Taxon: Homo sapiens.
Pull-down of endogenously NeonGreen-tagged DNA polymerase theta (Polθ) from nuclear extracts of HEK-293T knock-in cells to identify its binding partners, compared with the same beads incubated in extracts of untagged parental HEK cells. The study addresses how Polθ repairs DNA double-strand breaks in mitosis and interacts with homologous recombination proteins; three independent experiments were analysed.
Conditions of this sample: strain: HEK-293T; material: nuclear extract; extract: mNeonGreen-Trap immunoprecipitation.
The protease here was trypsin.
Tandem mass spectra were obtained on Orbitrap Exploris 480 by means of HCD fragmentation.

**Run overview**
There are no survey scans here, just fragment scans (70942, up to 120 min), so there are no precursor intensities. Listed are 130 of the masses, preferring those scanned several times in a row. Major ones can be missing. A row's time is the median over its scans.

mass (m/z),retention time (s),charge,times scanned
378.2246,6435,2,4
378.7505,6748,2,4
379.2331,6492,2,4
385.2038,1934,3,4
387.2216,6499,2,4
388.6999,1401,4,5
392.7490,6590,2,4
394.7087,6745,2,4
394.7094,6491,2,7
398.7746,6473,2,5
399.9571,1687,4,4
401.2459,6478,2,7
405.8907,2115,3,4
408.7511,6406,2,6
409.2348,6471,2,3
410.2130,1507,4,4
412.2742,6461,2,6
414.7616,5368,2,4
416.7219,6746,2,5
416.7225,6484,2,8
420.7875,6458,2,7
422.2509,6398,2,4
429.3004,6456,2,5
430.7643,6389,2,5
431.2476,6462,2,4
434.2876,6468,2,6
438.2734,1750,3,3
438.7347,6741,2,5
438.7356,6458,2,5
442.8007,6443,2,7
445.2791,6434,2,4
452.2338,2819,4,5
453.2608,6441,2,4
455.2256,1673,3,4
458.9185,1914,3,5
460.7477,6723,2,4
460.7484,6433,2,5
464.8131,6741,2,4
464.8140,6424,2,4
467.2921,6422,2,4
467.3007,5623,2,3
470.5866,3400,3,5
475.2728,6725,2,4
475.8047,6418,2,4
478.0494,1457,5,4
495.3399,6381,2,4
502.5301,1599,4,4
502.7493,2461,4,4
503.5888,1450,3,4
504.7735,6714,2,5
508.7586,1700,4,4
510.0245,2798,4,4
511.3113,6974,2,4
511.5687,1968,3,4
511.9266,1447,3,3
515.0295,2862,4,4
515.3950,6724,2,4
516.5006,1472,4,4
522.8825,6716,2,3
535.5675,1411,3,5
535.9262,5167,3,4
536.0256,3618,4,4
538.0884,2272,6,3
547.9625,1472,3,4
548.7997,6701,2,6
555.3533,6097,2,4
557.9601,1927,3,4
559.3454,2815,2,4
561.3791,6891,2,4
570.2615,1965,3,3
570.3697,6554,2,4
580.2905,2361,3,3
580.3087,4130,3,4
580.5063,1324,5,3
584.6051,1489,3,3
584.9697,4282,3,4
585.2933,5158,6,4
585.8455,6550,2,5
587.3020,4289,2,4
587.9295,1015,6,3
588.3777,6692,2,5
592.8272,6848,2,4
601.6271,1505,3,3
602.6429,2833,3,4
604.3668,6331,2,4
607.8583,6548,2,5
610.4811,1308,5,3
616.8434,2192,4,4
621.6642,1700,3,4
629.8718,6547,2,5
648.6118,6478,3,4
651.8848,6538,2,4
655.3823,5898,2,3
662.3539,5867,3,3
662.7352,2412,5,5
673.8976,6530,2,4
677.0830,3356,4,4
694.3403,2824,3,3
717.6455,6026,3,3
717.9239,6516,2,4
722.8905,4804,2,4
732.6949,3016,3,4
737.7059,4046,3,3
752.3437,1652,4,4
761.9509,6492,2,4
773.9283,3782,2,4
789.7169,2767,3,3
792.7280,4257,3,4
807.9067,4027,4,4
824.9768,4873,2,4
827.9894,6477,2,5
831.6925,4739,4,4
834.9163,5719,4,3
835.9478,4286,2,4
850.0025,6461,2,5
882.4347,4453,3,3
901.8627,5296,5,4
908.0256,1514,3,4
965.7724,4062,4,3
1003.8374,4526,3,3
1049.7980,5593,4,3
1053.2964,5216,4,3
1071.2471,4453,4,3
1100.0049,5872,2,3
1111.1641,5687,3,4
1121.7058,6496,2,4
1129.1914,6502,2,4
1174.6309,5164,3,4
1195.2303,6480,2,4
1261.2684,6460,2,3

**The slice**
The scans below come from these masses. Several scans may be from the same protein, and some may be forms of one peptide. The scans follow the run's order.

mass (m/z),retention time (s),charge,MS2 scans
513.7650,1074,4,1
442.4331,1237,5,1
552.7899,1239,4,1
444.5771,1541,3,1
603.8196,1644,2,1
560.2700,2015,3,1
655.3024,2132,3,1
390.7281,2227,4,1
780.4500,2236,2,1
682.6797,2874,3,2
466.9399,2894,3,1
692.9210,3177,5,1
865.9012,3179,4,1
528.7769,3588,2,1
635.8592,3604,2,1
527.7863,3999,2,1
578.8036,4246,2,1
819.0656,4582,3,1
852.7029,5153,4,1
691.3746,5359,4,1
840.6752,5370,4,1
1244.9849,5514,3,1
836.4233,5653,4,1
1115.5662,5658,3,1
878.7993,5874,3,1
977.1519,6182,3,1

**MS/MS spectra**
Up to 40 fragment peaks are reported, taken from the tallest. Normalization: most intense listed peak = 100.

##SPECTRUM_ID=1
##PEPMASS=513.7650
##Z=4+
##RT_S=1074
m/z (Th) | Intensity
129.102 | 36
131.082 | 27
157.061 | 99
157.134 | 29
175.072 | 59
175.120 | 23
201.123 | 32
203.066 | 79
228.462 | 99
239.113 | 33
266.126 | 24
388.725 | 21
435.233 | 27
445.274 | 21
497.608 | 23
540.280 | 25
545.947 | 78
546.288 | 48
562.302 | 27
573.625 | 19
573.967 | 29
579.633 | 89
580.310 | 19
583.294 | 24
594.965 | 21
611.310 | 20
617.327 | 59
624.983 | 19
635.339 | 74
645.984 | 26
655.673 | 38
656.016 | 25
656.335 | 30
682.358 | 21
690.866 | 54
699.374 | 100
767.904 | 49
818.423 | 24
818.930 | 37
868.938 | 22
Sequence: SDLTTHQQDHLGKRPYR, 0.99
Protein: Zinc finger protein 691 (ZNF691, Q5VV52)
Annotated peaks: y1 +R = 175.120, y3 +PY = 435.233, y6(2+) +GKR = 388.725, y7(2+) +L = 445.274, y10(2+) +QDH = 635.339, y11(2+) +Q = 699.374, y12(2+) +H = 767.904, y13(2+) +T = 818.423, y13(3+) = 545.947, y14(2+) +T = 868.938, y14(3+) = 579.633, y15(3+) +L = 617.327, y16(3+) +D = 655.673, b2 +SD = 203.066, y9-H2O(2+) = 562.302, y11-NH3(2+) = 690.866, a2 = 175.072, int. TH = 239.113, y13(2+) 13C = 818.930

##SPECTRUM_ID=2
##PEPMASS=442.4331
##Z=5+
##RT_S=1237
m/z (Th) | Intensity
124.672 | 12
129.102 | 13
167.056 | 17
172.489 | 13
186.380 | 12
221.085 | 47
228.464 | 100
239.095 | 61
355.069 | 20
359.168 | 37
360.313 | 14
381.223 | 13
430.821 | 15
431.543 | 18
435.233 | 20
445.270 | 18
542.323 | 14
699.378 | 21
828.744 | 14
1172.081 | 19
Compared with scan 1, this peptide measures about 156.10 Da heavier. Shared peaks include that scan's y3, y7(2+) and y11(2+). Moved by the same mass: that scan's b2 to 359.168 (b3 here).
Sequence: RSDLTTHQQDHLGKRPYR, 0.60 or other, 0.40
Protein: Zinc finger protein 691 (ZNF691, Q5VV52), if the peptide is right
Annotated peaks: y3 +PYR = 435.233, y7(2+) = 445.270, y11(2+) = 699.378, b3 +RSD = 359.168

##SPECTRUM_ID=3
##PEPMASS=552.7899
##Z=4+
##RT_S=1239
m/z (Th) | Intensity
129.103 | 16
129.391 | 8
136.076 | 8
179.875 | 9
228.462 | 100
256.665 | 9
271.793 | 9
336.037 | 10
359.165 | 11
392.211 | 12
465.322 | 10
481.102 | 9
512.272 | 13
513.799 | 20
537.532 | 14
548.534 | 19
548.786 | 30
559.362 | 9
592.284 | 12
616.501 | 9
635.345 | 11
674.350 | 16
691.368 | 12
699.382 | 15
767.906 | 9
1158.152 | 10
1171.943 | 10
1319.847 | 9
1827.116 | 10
Against scan 1, the neutral mass is about 156.10 Da heavier. Shared peaks include that scan's y10(2+), y11(2+) and y12(2+). Moved by the same mass: scan 1's b2 to 359.165 (b3 here).
Sequence: RSDLTTHQQDHLGKRPYR, 0.90
Protein: Zinc finger protein 691 (ZNF691, Q5VV52)
Annotated peaks: y8(2+) = 513.799, y10(2+) +QD = 635.345, y11(2+) +Q = 699.382, y12(2+) +H = 767.906, y12(3+) = 512.272, b3 +RSD = 359.165, b6 +LTT = 674.350, precursor-NH3(4+) = 548.534, immonium Y = 136.076, precursor-NH3(4+) 13C = 548.786

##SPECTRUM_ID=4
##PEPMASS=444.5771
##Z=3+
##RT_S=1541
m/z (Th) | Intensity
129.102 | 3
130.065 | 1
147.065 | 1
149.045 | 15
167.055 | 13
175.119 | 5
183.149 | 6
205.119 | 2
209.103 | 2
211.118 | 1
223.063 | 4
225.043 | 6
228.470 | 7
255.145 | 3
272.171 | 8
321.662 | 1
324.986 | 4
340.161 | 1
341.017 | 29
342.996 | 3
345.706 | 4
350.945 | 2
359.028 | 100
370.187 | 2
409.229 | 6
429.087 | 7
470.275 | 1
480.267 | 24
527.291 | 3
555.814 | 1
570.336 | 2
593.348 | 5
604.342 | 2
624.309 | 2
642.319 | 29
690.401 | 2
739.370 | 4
Sequence: ARELGDPIAHPR, 0.99
Protein: Zinc finger protein 691 (ZNF691, Q5VV52)
Annotated peaks: y1 +R = 175.119, y2 +P = 272.171, y3 +H = 409.229, y3(2+) = 205.119, y4 +A = 480.267, y5 +I = 593.348, y6 +P = 690.401, y6(2+) = 345.706, b4 = 470.275, b5 +G = 527.291, b6 +D = 642.319, b6(2+) = 321.662, b7 +P = 739.370, b7(2+) = 370.187, y2-NH3 = 255.145, b2-NH3 = 211.118, b3-NH3 = 340.161, b6-H2O = 624.309

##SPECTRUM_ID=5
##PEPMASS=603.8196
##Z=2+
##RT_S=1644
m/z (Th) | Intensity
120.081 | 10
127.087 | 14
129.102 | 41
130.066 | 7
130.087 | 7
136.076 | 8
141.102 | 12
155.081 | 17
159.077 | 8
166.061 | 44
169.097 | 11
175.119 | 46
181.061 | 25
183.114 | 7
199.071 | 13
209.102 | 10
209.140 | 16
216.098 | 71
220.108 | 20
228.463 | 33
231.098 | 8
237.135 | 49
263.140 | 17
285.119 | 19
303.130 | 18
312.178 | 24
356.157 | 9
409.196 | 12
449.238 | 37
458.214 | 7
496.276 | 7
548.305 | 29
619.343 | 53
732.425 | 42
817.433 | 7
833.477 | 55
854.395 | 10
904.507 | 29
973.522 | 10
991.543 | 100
Sequence: SQSATLAVHHR, 0.99
Protein: Zinc finger protein 691 (ZNF691, Q5VV52)
Annotated peaks: y1 +R = 175.119, y2 +H = 312.178, y3 +H = 449.238, y4 +V = 548.305, y5 +A = 619.343, y6 +L = 732.425, y7 +T = 833.477, y8 +A = 904.507, y9 +S = 991.543, y9(2+) = 496.276, b2 +SQ = 216.098, b3 +S = 303.130, b2-NH3 = 199.071, b3-H2O = 285.119, b4-H2O = 356.157, int. SA = 159.077, int. VH-CO = 209.140, int. VH = 237.135

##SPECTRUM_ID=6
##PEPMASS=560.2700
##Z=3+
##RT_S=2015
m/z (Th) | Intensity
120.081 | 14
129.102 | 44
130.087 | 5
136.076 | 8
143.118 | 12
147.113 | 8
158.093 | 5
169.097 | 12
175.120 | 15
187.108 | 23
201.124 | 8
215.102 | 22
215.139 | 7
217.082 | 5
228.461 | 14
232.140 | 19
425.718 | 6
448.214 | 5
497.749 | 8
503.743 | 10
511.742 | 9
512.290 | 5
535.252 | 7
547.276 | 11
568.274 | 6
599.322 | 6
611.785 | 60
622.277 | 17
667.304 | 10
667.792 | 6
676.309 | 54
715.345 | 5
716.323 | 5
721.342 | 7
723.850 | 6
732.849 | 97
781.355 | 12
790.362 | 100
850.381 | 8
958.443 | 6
Sequence: VDLESEREVSSSEGR, 0.99
Protein: Ras-related protein Rap-2a (RAP2A, P10114)
Annotated peaks: y1 +R = 175.120, y2 +G = 232.140, y4 +SE = 448.214, y5 +S = 535.252, y6 +S = 622.277, y7 +V = 721.342, y8 +E = 850.381, y9(2+) +R = 503.743, y10(2+) +E = 568.274, y11(2+) +S = 611.785, y12(2+) +E = 676.309, y13(2+) +L = 732.849, y14(2+) +D = 790.362, b2 +VD = 215.102, b8 = 958.443, y1-NH3 = 158.093, y12-H2O(2+) = 667.304, y12-NH3(2+) = 667.792, y13-H2O(2+) = 723.850, y14-H2O(2+) = 781.355, a2 = 187.108, int. ES = 217.082

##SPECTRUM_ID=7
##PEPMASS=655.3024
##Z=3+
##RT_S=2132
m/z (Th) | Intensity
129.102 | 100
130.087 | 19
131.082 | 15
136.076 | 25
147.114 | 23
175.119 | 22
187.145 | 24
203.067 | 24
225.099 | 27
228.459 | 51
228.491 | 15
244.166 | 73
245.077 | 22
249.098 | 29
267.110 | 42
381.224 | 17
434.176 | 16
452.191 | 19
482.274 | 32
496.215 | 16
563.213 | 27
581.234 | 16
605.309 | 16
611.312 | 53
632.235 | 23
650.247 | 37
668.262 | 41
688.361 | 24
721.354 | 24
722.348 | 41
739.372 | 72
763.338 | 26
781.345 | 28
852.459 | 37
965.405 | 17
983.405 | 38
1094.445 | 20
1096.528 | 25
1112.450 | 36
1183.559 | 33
Sequence: EHGQESLSDELQETHPK, 0.99
Protein: Zinc finger protein 691 (ZNF691, Q5VV52)
Annotated peaks: y1 +K = 147.114, y2 +P = 244.166, y3 +H = 381.224, y4 +T = 482.274, y5 +E = 611.312, y6 +Q = 739.372, y7 +L = 852.459, y9 +DE = 1096.528, y10 +S = 1183.559, b2 +EH = 267.110, b4 +GQ = 452.191, b5 +E = 581.234, b6 +S = 668.262, b7 +L = 781.345, b9 +SD = 983.405, b10 +E = 1112.450, y1-H2O = 129.102, y1-NH3 = 130.087, y6-H2O = 721.354, y6-NH3 = 722.348, b2-H2O = 249.098, b4-H2O = 434.176, b5-H2O = 563.213, b6-H2O = 650.247, b7-H2O = 763.338, b9-H2O = 965.405, b10-H2O = 1094.445, int. SD = 203.067, int. DE = 245.077, int. QETH = 496.215

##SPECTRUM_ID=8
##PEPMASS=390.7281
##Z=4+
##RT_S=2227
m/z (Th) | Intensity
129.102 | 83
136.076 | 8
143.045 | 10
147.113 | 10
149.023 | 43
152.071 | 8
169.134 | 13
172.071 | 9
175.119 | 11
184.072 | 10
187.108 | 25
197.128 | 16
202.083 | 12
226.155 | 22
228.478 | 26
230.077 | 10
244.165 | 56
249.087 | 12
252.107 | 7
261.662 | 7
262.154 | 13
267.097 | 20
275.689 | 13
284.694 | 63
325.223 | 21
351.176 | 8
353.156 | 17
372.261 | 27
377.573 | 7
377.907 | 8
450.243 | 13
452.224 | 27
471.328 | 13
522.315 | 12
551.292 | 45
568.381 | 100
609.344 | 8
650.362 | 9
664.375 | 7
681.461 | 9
Sequence: NDVTNHVVLPVKPK, 0.99
Protein: Cytoskeleton-associated protein 2-like (CKAP2L, Q8IYA6)
Annotated peaks: y1 +K = 147.113, y2 +P = 244.165, y3 +K = 372.261, y4 +V = 471.328, y5 +P = 568.381, y5(2+) = 284.694, y6 +L = 681.461, y10(3+) = 377.573, b2 +ND = 230.077, y1-H2O = 129.102, y2-H2O = 226.155, b12-NH3(2+) = 650.362, a2 = 202.083, int. PVK = 325.223, int. NHV = 351.176, int. TNH = 353.156, int. NHVV = 450.243, int. VTNH = 452.224, y10(3+) 13C = 377.907

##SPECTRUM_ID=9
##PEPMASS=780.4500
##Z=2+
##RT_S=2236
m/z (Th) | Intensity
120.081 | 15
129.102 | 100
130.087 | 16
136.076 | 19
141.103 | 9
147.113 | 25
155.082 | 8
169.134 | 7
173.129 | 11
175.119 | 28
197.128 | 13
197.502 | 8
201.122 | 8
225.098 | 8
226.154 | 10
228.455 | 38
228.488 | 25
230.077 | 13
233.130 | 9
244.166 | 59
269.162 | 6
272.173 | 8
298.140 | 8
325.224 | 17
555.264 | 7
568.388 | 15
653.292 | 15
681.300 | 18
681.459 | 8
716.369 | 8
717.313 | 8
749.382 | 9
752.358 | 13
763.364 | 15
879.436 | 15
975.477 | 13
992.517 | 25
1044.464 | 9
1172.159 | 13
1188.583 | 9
Same neutral mass as scan 8, in a different charge state and at about the same time. Shared peaks include scan 8's b2, y1, y2, y5 and y6.
Sequence: NDVTNHVVLPVKPK, 0.90
Protein: Cytoskeleton-associated protein 2-like (CKAP2L, Q8IYA6)
Annotated peaks: y1 +K = 147.113, y2 +P = 244.166, y5 +PVK = 568.388, y6 +L = 681.459, b2 +ND = 230.077, b6 = 681.300, b8 +VV = 879.436, b9 +L = 992.517, y1-H2O = 129.102, y1-NH3 = 130.087, y2-H2O = 226.154, b9-NH3 = 975.477, int. PVK = 325.224

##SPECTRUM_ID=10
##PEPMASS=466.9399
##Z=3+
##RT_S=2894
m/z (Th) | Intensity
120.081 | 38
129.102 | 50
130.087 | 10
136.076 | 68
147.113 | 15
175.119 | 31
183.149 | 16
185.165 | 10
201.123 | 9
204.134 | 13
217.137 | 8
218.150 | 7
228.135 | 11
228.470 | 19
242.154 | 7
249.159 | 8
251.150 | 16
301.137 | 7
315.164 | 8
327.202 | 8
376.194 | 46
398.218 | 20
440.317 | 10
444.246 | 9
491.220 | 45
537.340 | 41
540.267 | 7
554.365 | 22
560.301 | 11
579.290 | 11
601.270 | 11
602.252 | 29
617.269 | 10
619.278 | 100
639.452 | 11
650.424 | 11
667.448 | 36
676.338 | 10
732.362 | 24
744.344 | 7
Sequence: KVVLNILQDSNR, 0.99
Protein: Cytoskeleton-associated protein 2-like (CKAP2L, Q8IYA6)
Annotated peaks: y1 +R = 175.119, y3 +SN = 376.194, y4 +D = 491.220, y5 +Q = 619.278, y6 +L = 732.362, b5 = 554.365, b6 +I = 667.448, y5-H2O = 601.270, y5-NH3 = 602.252, y5-H2O(2+) = 301.137, b5-NH3 = 537.340, b6-NH3 = 650.424, a6 = 639.452, int. LN = 228.135, int. VLN = 327.202

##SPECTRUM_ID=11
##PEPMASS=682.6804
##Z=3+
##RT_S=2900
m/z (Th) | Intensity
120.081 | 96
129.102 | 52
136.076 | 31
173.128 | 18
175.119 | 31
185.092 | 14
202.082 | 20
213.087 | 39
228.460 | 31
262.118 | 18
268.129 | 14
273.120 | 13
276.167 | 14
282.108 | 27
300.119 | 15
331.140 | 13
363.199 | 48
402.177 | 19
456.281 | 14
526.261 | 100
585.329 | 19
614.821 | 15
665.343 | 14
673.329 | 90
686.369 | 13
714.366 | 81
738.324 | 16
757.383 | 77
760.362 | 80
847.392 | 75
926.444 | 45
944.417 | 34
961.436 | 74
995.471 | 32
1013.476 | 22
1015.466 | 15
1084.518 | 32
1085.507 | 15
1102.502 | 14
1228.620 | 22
Sequence: FNSAIPSTPSIRPN(deam)GTSGNK, 0.40 or FNSAIPSTPSIRPNGTSGN(deam)K, 0.05 or other, 0.55
Protein: Cytoskeleton-associated protein 2-like (CKAP2L, Q8IYA6), if the peptide is right
Annotated peaks (best match): y12 = 1228.620, y12(2+) = 614.821, y13(2+) +T = 665.343, y15(2+) +PS = 757.383, b2 +FN = 262.118, y1-H2O = 129.102, b3-H2O = 331.140, b4-H2O = 402.177, immonium F = 120.081

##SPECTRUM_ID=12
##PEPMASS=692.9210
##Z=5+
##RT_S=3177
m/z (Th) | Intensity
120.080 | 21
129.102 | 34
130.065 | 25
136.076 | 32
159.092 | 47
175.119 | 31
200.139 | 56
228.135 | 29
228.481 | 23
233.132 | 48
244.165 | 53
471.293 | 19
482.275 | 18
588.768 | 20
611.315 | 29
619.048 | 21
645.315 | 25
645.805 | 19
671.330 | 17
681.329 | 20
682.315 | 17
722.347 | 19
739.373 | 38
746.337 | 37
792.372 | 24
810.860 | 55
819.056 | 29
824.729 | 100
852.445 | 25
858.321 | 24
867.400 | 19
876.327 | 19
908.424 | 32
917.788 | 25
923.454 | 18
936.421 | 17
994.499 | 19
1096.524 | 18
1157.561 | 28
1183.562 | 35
Compared with scan 7, this peptide measures about 1496.68 Da heavier. Shared peaks include scan 7's y2, y4, y5, y6, y7, y9 and y10.
Sequence: VDDSEGSWIPPGEKEHGQESLSDELQETHPK, 0.90
Protein: Zinc finger protein 691 (ZNF691, Q5VV52)
Annotated peaks: y2 +PK = 244.165, y4 +TH = 482.275, y5 +E = 611.315, y6 +Q = 739.373, y7 +L = 852.445, y9 +DE = 1096.524, y10 +S = 1183.562, y21(3+) = 792.372, y22(3+) +P = 824.729, b8 = 876.327, y1-H2O = 129.102, y6-NH3 = 722.347, b8-H2O = 858.321, immonium W = 159.092

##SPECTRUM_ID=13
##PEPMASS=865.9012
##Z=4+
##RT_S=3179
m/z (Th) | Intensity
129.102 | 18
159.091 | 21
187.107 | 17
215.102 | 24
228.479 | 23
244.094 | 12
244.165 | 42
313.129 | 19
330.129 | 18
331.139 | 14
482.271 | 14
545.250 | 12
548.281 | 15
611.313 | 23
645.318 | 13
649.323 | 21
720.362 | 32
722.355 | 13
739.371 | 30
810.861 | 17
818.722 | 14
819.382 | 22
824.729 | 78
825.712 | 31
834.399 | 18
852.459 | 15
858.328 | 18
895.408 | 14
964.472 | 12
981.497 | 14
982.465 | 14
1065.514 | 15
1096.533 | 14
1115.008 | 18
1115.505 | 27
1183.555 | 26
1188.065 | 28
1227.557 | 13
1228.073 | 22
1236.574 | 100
Same neutral mass as scan 12, in a different charge state and at about the same time. Recurring here: that scan's y2, y4, y5, y6, y7, y9, y10 and y22(3+).
Sequence: VDDSEGSWIPPGEKEHGQESLSDELQETHPK, 0.90
Protein: Zinc finger protein 691 (ZNF691, Q5VV52)
Annotated peaks: y2 +PK = 244.165, y4 +TH = 482.271, y5 +E = 611.313, y6 +Q = 739.371, y7 +L = 852.459, y8 +E = 981.497, y9 +D = 1096.533, y10 +S = 1183.555, y21(2+) = 1188.065, y22(2+) +P = 1236.574, y22(3+) = 824.729, b2 +VD = 215.102, b3 +D = 330.129, y1-H2O = 129.102, y6-NH3 = 722.355, y8-NH3 = 964.472, y22-NH3(2+) = 1228.073, b8-H2O = 858.328, a2 = 187.107, int. GSW-H2O = 313.129, int. GSW = 331.139, immonium W = 159.091

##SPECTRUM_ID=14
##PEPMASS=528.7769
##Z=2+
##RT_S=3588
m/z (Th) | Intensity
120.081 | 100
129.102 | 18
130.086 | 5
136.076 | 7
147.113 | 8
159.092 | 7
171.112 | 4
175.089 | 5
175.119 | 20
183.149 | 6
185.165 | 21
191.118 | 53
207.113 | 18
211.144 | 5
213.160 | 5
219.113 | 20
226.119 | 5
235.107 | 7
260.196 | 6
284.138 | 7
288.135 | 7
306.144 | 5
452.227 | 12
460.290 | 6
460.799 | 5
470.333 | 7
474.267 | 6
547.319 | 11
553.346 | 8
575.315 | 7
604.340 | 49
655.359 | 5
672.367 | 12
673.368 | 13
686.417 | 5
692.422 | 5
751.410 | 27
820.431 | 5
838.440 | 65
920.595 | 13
Sequence: AFSFGSALTR, 0.99
Protein: Zinc finger protein 345 (ZNF345, Q14585)
Annotated peaks: y1 +R = 175.119, y4 +ALT = 460.290, y5 +S = 547.319, y6 +G = 604.340, y7 +F = 751.410, y8 +S = 838.440, b2 +AF = 219.113, b3 +S = 306.144, y8-H2O = 820.431, b3-H2O = 288.135, a2 = 191.118, int. FS-CO = 207.113, int. FS = 235.107, immonium F = 120.081

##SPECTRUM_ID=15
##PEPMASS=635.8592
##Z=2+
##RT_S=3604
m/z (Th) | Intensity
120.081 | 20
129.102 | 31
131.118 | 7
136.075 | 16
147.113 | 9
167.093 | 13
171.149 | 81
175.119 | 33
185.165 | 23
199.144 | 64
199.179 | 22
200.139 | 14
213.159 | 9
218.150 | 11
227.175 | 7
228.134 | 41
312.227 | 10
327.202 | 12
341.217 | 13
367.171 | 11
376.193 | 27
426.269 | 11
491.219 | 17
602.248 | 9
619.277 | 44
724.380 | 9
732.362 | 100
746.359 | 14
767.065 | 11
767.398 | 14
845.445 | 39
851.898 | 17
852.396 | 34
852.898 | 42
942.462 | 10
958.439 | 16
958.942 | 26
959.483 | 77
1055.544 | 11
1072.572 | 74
Relative to scan 10, this peptide measures about 128.09 Da lighter. Shared peaks include that scan's y1, y3, y4, y5 and y6. Moved by the same mass: that scan's b5 to 426.269 (b4 here).
Sequence: VVLNILQDSNR, 0.99
Protein: Cytoskeleton-associated protein 2-like (CKAP2L, Q8IYA6)
Annotated peaks: y1 +R = 175.119, y3 +SN = 376.193, y4 +D = 491.219, y5 +Q = 619.277, y6 +L = 732.362, y7 +I = 845.445, y8 +N = 959.483, y9 +L = 1072.572, b2 +VV = 199.144, b3 +L = 312.227, b4 +N = 426.269, y5-NH3 = 602.248, y8-NH3 = 942.462, y9-NH3 = 1055.544, a2 = 171.149, int. VL-CO = 185.165, int. IL-CO = 199.179, int. LN-CO = 200.139, int. VL = 213.159, int. IL = 227.175, int. LN = 228.134, int. VLN = 327.202, int. LNI = 341.217

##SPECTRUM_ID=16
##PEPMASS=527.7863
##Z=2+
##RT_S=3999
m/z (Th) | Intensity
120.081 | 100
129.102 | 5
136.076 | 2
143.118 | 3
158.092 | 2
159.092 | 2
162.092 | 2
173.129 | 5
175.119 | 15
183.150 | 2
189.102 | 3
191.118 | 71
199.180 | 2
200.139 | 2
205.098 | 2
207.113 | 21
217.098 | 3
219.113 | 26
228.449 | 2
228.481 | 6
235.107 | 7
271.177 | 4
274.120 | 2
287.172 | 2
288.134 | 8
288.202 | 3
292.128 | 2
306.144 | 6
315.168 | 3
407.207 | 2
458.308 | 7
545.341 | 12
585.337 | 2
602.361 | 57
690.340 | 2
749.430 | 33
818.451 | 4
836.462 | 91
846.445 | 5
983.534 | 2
Sequence: AFSFGSGLIR, 0.99
Protein: Zinc finger protein 345 (ZNF345, Q14585)
Annotated peaks: y1 +R = 175.119, y2 +I = 288.202, y4 +GL = 458.308, y5 +S = 545.341, y6 +G = 602.361, y7 +F = 749.430, y8 +S = 836.462, y9 +F = 983.534, b2 +AF = 219.113, b3 +S = 306.144, y1-NH3 = 158.092, y2-NH3 = 271.177, y6-NH3 = 585.337, y8-H2O = 818.451, b3-H2O = 288.134, a2 = 191.118, int. FG = 205.098, int. FS-CO = 207.113, int. FS-H2O = 217.098, int. FS = 235.107, int. SFG-H2O = 274.120, int. SFG = 292.128, int. GSGL = 315.168, immonium F = 120.081

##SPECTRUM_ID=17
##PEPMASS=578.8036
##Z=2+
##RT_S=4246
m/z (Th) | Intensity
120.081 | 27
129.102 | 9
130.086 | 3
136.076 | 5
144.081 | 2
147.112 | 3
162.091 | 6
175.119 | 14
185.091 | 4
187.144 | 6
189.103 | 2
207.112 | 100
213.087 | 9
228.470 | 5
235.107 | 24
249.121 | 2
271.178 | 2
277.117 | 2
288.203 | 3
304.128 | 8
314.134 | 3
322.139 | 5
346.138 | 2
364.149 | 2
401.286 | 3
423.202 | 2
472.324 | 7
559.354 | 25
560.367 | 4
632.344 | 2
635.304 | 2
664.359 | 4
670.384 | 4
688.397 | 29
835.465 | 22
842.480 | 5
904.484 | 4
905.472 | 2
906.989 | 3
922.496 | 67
Sequence: SFSFESALIR, 0.99
Protein: Zinc finger protein 345 (ZNF345, Q14585)
Annotated peaks: y1 +R = 175.119, y2 +I = 288.203, y3 +L = 401.286, y4 +A = 472.324, y5 +S = 559.354, y6 +E = 688.397, y7 +F = 835.465, y8 +S = 922.496, b2 +SF = 235.107, b3 +S = 322.139, y2-NH3 = 271.178, y6-H2O = 670.384, y8-H2O = 904.484, y8-NH3 = 905.472, b3-H2O = 304.128, a2 = 207.112, int. FE-CO = 249.121, int. FE = 277.117, int. SFE-H2O = 346.138, int. SFE = 364.149, immonium F = 120.081

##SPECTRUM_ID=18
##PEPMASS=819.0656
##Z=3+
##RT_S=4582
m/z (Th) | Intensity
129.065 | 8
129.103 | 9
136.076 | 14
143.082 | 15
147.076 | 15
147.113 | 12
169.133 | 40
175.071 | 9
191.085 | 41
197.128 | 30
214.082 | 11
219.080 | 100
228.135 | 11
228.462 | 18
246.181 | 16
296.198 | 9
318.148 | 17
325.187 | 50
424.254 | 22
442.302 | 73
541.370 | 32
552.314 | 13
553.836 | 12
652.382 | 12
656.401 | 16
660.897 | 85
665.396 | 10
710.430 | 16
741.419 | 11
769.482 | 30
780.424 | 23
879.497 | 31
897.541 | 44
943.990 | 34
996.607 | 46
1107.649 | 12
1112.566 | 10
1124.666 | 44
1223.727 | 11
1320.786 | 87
Sequence: no peptide assigned
Some peaks fit a peptide that may have been co-isolated: SMVPVQVQLDVPVVK (2+), giving y1 = 147.113, b2 = 219.080, y2 = 246.181, b3 = 318.148, y4 = 442.302, y5 = 541.370, y6 = 656.401, y7 = 769.482, y8 = 897.541, y9 = 996.607, y10 = 1124.666, y12 = 1320.786

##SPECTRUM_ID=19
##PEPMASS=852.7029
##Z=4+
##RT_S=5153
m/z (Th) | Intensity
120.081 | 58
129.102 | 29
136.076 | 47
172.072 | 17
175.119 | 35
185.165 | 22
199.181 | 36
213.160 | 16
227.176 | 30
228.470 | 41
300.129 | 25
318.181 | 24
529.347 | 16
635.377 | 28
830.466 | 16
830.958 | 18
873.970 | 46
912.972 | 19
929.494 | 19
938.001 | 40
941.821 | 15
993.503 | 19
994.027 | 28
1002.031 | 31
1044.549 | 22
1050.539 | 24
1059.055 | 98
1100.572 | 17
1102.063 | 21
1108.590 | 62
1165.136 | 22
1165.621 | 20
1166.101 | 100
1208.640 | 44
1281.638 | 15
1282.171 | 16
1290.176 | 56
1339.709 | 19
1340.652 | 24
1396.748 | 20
Sequence: NGQGFILVYSLVNQQSFQDIKPMRDQIIR, 0.99
Protein: Ras-related protein Rap-2a (RAP2A, P10114) (or a close relative)
Annotated peaks: y1 +R = 175.119, y4 +QII = 529.347, y10(2+) = 635.377, y14(2+) = 873.970, y15(2+) +Q = 938.001, y16(2+) +Q = 1002.031, y17(2+) +N = 1059.055, y18(2+) +V = 1108.590, y19(2+) +L = 1165.136, y20(2+) +S = 1208.640, y21(2+) +Y = 1290.176, y22(2+) +V = 1339.709, b2 +NG = 172.072, b3 +Q = 300.129, y15-NH3(2+) = 929.494, y17-NH3(2+) = 1050.539, int. LV-CO = 185.165, int. IL-CO = 199.181, int. LV = 213.160, int. IL = 227.176, int. GFI = 318.181, immonium F = 120.081, immonium Y = 136.076

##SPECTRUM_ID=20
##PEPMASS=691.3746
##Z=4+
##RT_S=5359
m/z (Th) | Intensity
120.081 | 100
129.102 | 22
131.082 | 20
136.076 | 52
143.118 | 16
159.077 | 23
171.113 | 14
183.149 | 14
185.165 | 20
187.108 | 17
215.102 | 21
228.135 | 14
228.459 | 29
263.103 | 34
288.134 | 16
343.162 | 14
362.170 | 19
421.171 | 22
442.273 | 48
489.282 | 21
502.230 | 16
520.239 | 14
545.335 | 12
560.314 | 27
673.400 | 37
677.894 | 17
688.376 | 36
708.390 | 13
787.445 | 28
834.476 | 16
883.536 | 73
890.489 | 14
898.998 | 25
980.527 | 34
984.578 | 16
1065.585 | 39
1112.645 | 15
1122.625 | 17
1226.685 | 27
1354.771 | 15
Sequence: GTFDVIGLYEEAIKNGATPIQELRK, 0.99
Protein: Cytoskeleton-associated protein 2-like (CKAP2L, Q8IYA6)
Annotated peaks: y4 = 545.335, y5 +Q = 673.400, y7 +PI = 883.536, y7(2+) = 442.273, y8 +T = 984.578, y10 +GA = 1112.645, y11 +N = 1226.685, y12 +K = 1354.771, y12(2+) = 677.894, y15(2+) +EAI = 834.476, y16(2+) +E = 898.998, y17(2+) +Y = 980.527, y19(2+) +GL = 1065.585, b2 +GT = 159.077, b4 +FD = 421.171, b5 +V = 520.239, y1-H2O = 129.102, y16-NH3(2+) = 890.489, b3-H2O = 288.134, b5-H2O = 502.230, a2 = 131.082, int. IG-CO = 143.118, int. IG = 171.113, int. DV-CO = 187.108, int. DV = 215.102, int. FD = 263.103, int. FDV = 362.170, immonium F = 120.081, immonium Y = 136.076

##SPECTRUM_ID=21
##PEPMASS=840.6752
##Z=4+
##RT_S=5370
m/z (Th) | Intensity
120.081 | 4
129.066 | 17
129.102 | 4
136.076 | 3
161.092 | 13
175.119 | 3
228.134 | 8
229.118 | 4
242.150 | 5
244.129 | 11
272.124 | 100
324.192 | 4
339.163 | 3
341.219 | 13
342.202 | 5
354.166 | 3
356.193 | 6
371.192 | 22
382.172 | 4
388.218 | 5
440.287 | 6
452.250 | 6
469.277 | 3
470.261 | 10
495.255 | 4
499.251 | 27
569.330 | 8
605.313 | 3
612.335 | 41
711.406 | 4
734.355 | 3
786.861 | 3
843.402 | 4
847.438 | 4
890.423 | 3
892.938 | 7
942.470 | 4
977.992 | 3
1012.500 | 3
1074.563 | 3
Sequence: AVSRYPEM(ox)LQEHDLVVASLDELLEVEETK isolated at M+1, 0.90
Protein: Cytoskeleton-associated protein 2-like (CKAP2L, Q8IYA6)
Annotated peaks: y5 = 605.313, y6 +E = 734.355, y7 +L = 847.438, b13(2+) = 786.861, b14(2+) +L = 843.402, b15(2+) +V = 892.938, b16(2+) +V = 942.470, b17(2+) +A = 977.992, y1-H2O = 129.102, b18-H2O(2+) = 1012.500, immonium Y = 136.076

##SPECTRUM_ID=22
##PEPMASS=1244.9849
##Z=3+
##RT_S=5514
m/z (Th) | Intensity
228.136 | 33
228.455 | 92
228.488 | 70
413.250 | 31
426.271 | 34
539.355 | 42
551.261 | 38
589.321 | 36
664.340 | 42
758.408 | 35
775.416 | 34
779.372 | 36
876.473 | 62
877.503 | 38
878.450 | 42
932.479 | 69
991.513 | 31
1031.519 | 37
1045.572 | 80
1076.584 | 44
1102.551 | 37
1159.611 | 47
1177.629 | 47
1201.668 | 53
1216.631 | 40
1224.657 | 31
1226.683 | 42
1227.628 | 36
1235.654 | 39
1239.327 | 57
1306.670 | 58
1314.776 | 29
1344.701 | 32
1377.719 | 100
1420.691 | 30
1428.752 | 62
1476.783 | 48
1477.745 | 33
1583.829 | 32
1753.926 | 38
Sequence: VVLNILQDSNRTTEGITSDSLVAETSITSVEELAK, 0.90
Protein: Cytoskeleton-associated protein 2-like (CKAP2L, Q8IYA6)
Annotated peaks: y5 = 589.321, y7 +SV = 775.416, y8 +T = 876.473, y10 +SI = 1076.584, y11 +T = 1177.629, y12 +E = 1306.670, y13 +A = 1377.719, y14 +V = 1476.783, b4 = 426.271, b5 +I = 539.355, b14 = 1583.829, b16 +GI = 1753.926, y11-H2O = 1159.611, b8-H2O = 877.503, b11-NH3 = 1235.654, precursor-NH3(3+) = 1239.327, int. LN = 228.136

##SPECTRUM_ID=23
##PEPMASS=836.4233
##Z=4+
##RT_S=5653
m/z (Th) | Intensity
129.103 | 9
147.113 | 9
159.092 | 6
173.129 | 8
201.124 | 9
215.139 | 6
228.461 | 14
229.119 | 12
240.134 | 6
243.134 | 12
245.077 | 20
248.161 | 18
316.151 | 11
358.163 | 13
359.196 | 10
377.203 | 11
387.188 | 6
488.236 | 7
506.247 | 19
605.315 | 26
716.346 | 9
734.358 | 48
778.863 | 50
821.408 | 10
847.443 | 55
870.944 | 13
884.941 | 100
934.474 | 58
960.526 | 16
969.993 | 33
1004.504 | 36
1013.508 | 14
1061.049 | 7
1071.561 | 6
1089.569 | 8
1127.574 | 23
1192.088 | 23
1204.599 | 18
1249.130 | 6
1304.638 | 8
Sequence: AVSRYPEMLQEHDLVVASLDELLEVEETK, 0.99
Protein: Cytoskeleton-associated protein 2-like (CKAP2L, Q8IYA6)
Annotated peaks: y1 +K = 147.113, y2 +T = 248.161, y3 +E = 377.203, y4 +E = 506.247, y5 +V = 605.315, y6 +E = 734.358, y7 +L = 847.443, y8 +L = 960.526, y9 +E = 1089.569, y10 +D = 1204.599, b11 = 1304.638, b13(2+) +HD = 778.863, b15(2+) +LV = 884.941, b16(2+) +V = 934.474, b17(2+) +A = 969.993, b18(2+) +S = 1013.508, b20(2+) +LD = 1127.574, b21(2+) +E = 1192.088, y1-H2O = 129.103, y3-H2O = 359.196, y4-H2O = 488.236, y6-H2O = 716.346, y9-H2O = 1071.561, b3-H2O = 240.134, b18-H2O(2+) = 1004.504, b19-H2O(2+) = 1061.049, int. SL-CO = 173.129, int. SL = 201.124, int. EL-CO = 215.139, int. DL = 229.119, int. EL = 243.134, int. DE = 245.077, int. SLD = 316.151, int. LDE = 358.163, int. ASLD = 387.188

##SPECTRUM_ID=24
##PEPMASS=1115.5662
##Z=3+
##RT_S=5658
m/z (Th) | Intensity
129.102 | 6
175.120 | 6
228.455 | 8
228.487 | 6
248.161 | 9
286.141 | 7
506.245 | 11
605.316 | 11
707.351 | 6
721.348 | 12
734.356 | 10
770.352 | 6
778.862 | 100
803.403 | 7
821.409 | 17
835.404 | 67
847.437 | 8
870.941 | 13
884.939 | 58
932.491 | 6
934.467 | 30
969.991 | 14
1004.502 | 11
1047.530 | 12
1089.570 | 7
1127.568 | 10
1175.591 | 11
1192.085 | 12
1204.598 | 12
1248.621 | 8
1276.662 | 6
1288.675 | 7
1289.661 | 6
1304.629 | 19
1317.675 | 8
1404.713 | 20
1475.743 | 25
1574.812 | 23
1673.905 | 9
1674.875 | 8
Sequence: AVSRYPEMLQEHDLVVASLDELLEVEETK isolated at M+2, 0.99
Protein: Cytoskeleton-associated protein 2-like (CKAP2L, Q8IYA6)
Annotated peaks: y2 +TK = 248.161, y4 +EE = 506.245, y5 +V = 605.316, y6 +E = 734.356, y7 +L = 847.437, y9 +EL = 1089.570, y10 +D = 1204.598, y11 +L = 1317.675, y12 +S = 1404.713, y13 +A = 1475.743, y14 +V = 1574.812, y15 +V = 1673.905, b7 = 803.403, b9 +ML = 1047.530, b10 +Q = 1175.591, b11 +E = 1304.629, b12(2+) +H = 721.348, b13(2+) +D = 778.862, b14(2+) +L = 835.404, b15(2+) +V = 884.939, b16(2+) +V = 934.467, b17(2+) +A = 969.991, b20(2+) +SLD = 1127.568, b21(2+) +E = 1192.085, b22(2+) +L = 1248.621, y1-H2O = 129.102, b13-NH3(2+) = 770.352, b18-H2O(2+) = 1004.502

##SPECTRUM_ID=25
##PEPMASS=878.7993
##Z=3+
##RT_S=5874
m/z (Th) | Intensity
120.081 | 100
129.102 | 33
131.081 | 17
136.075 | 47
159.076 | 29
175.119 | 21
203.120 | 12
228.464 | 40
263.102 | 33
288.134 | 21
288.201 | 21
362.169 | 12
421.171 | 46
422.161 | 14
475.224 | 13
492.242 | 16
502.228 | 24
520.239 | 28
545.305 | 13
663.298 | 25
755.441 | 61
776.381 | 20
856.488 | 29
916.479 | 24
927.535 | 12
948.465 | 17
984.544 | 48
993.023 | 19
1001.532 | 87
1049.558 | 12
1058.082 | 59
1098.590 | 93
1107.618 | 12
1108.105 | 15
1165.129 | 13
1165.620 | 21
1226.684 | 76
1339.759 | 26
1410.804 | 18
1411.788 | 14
Relative to scan 20, the neutral mass is about 128.09 Da lighter. Recurring here: scan 20's b2, b4 and b5. Shifted by that mass: that scan's y5 to 545.305 (y4 here), y7 to 755.441 (y6 here), y8 to 856.488 (y7 here), y10 to 984.544 (y9 here), y11 to 1098.590 (y10 here).
Sequence: GTFDVIGLYEEAIKNGATPIQELR, 0.99
Protein: Cytoskeleton-associated protein 2-like (CKAP2L, Q8IYA6)
Annotated peaks: y1 +R = 175.119, y2 +L = 288.201, y4 +QE = 545.305, y6 +PI = 755.441, y7 +T = 856.488, y9 +GA = 984.544, y10 +N = 1098.590, y11 +K = 1226.684, y12 +I = 1339.759, y13 +A = 1410.804, y16(2+) +YEE = 916.479, y18(2+) +GL = 1001.532, y19(2+) +I = 1058.082, y20(2+) +V = 1107.618, y21(2+) +D = 1165.129, b2 +GT = 159.076, b4 +FD = 421.171, b5 +V = 520.239, y18-NH3(2+) = 993.023, y19-NH3(2+) = 1049.558, b3-H2O = 288.134, b5-H2O = 502.228, a2 = 131.081, a5 = 492.242, int. FD = 263.102, int. FDV = 362.169, immonium F = 120.081, immonium Y = 136.075

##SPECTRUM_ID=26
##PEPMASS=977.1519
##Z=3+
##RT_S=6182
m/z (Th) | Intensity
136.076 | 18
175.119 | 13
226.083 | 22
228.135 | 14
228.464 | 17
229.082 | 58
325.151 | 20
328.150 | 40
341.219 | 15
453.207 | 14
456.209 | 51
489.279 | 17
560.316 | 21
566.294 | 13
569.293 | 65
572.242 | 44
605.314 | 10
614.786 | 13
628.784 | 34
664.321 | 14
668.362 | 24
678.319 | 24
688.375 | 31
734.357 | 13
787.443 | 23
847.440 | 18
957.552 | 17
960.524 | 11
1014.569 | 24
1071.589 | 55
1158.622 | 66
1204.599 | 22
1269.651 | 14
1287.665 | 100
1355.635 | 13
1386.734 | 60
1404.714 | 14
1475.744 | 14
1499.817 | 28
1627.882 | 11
Relative to scan 23, the neutral mass is about 413.23 Da lighter. Shared peaks include scan 23's y5, y6, y7, y8 and y10. Moved by the same mass, divided by the ion's charge: scan 23's b13(2+) to 572.242 (b9(2+) here), b15(2+) to 678.319 (b11(2+) here).
Sequence: YPEMLQEHDLVVASLDELLEVEETK, 0.90
Protein: Cytoskeleton-associated protein 2-like (CKAP2L, Q8IYA6)
Annotated peaks: y5 = 605.314, y6 +E = 734.357, y7 +L = 847.440, y8 +L = 960.524, y10 +DE = 1204.599, y12 +SL = 1404.714, y13 +A = 1475.744, b9(2+) = 572.242, b10(2+) +L = 628.784, b11 +V = 1355.635, b11(2+) = 678.319, immonium Y = 136.076

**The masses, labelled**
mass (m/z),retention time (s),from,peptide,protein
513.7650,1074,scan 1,SDLTTHQQDHLGKRPYR,ZNF691
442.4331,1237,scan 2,RSDLTTHQQDHLGKRPYR (uncertain),"ZNF691, if the peptide is right"
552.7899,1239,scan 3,RSDLTTHQQDHLGKRPYR,ZNF691
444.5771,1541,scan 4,ARELGDPIAHPR,ZNF691
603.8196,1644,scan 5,SQSATLAVHHR,ZNF691
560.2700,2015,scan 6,VDLESEREVSSSEGR,RAP2A
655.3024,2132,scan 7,EHGQESLSDELQETHPK,ZNF691
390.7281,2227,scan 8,NDVTNHVVLPVKPK,CKAP2L
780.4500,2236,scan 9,NDVTNHVVLPVKPK,CKAP2L
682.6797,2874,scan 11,FNSAIPSTPSIRPN(deam)GTSGNK (only a guess),"CKAP2L, if the peptide is right"
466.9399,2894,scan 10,KVVLNILQDSNR,CKAP2L
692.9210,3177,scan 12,VDDSEGSWIPPGEKEHGQESLSDELQETHPK,ZNF691
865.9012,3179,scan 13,VDDSEGSWIPPGEKEHGQESLSDELQETHPK,ZNF691
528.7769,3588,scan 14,AFSFGSALTR,ZNF345
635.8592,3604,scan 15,VVLNILQDSNR,CKAP2L
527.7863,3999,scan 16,AFSFGSGLIR,ZNF345
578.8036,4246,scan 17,SFSFESALIR,ZNF345
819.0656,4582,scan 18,unknown,-
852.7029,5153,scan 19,NGQGFILVYSLVNQQSFQDIKPMRDQIIR,RAP2A (or a close relative)
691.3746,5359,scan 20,GTFDVIGLYEEAIKNGATPIQELRK,CKAP2L
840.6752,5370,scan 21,AVSRYPEM(ox)LQEHDLVVASLDELLEVEETK isolated at M+1,CKAP2L
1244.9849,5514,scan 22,VVLNILQDSNRTTEGITSDSLVAETSITSVEELAK,CKAP2L
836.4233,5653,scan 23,AVSRYPEMLQEHDLVVASLDELLEVEETK,CKAP2L
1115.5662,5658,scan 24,AVSRYPEMLQEHDLVVASLDELLEVEETK isolated at M+2,CKAP2L
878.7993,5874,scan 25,GTFDVIGLYEEAIKNGATPIQELR,CKAP2L
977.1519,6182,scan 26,YPEMLQEHDLVVASLDELLEVEETK,CKAP2L

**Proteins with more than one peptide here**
- Scans 1, 3, 4, 5, 7, 12 and 13: 6 peptides of Zinc finger protein 691 (ZNF691, Q5VV52). These scans cover residues 56-86, 96-107, 183-200 and 209-219 of its 315 residues. Scan 2 may belong here too.
- Scans 6 and 19: 2 peptides of Ras-related protein Rap-2a (RAP2A, P10114). These scans cover residues 74-102 and 118-132 of its 183 residues. 1 of the peptides could also come from a close relative.
- Scans 8, 9, 10, 15, 20, 21, 22, 23, 24, 25 and 26: 8 peptides of Cytoskeleton-associated protein 2-like (CKAP2L, Q8IYA6). These scans cover residues 58-71, 569-628 and 696-724 of its 745 residues. Scan 11 may belong here too.
- Scans 14, 16 and 17: 3 peptides of Zinc finger protein 345 (ZNF345, Q14585). These scans cover residues 154-163, 182-191 and 266-275 of its 488 residues.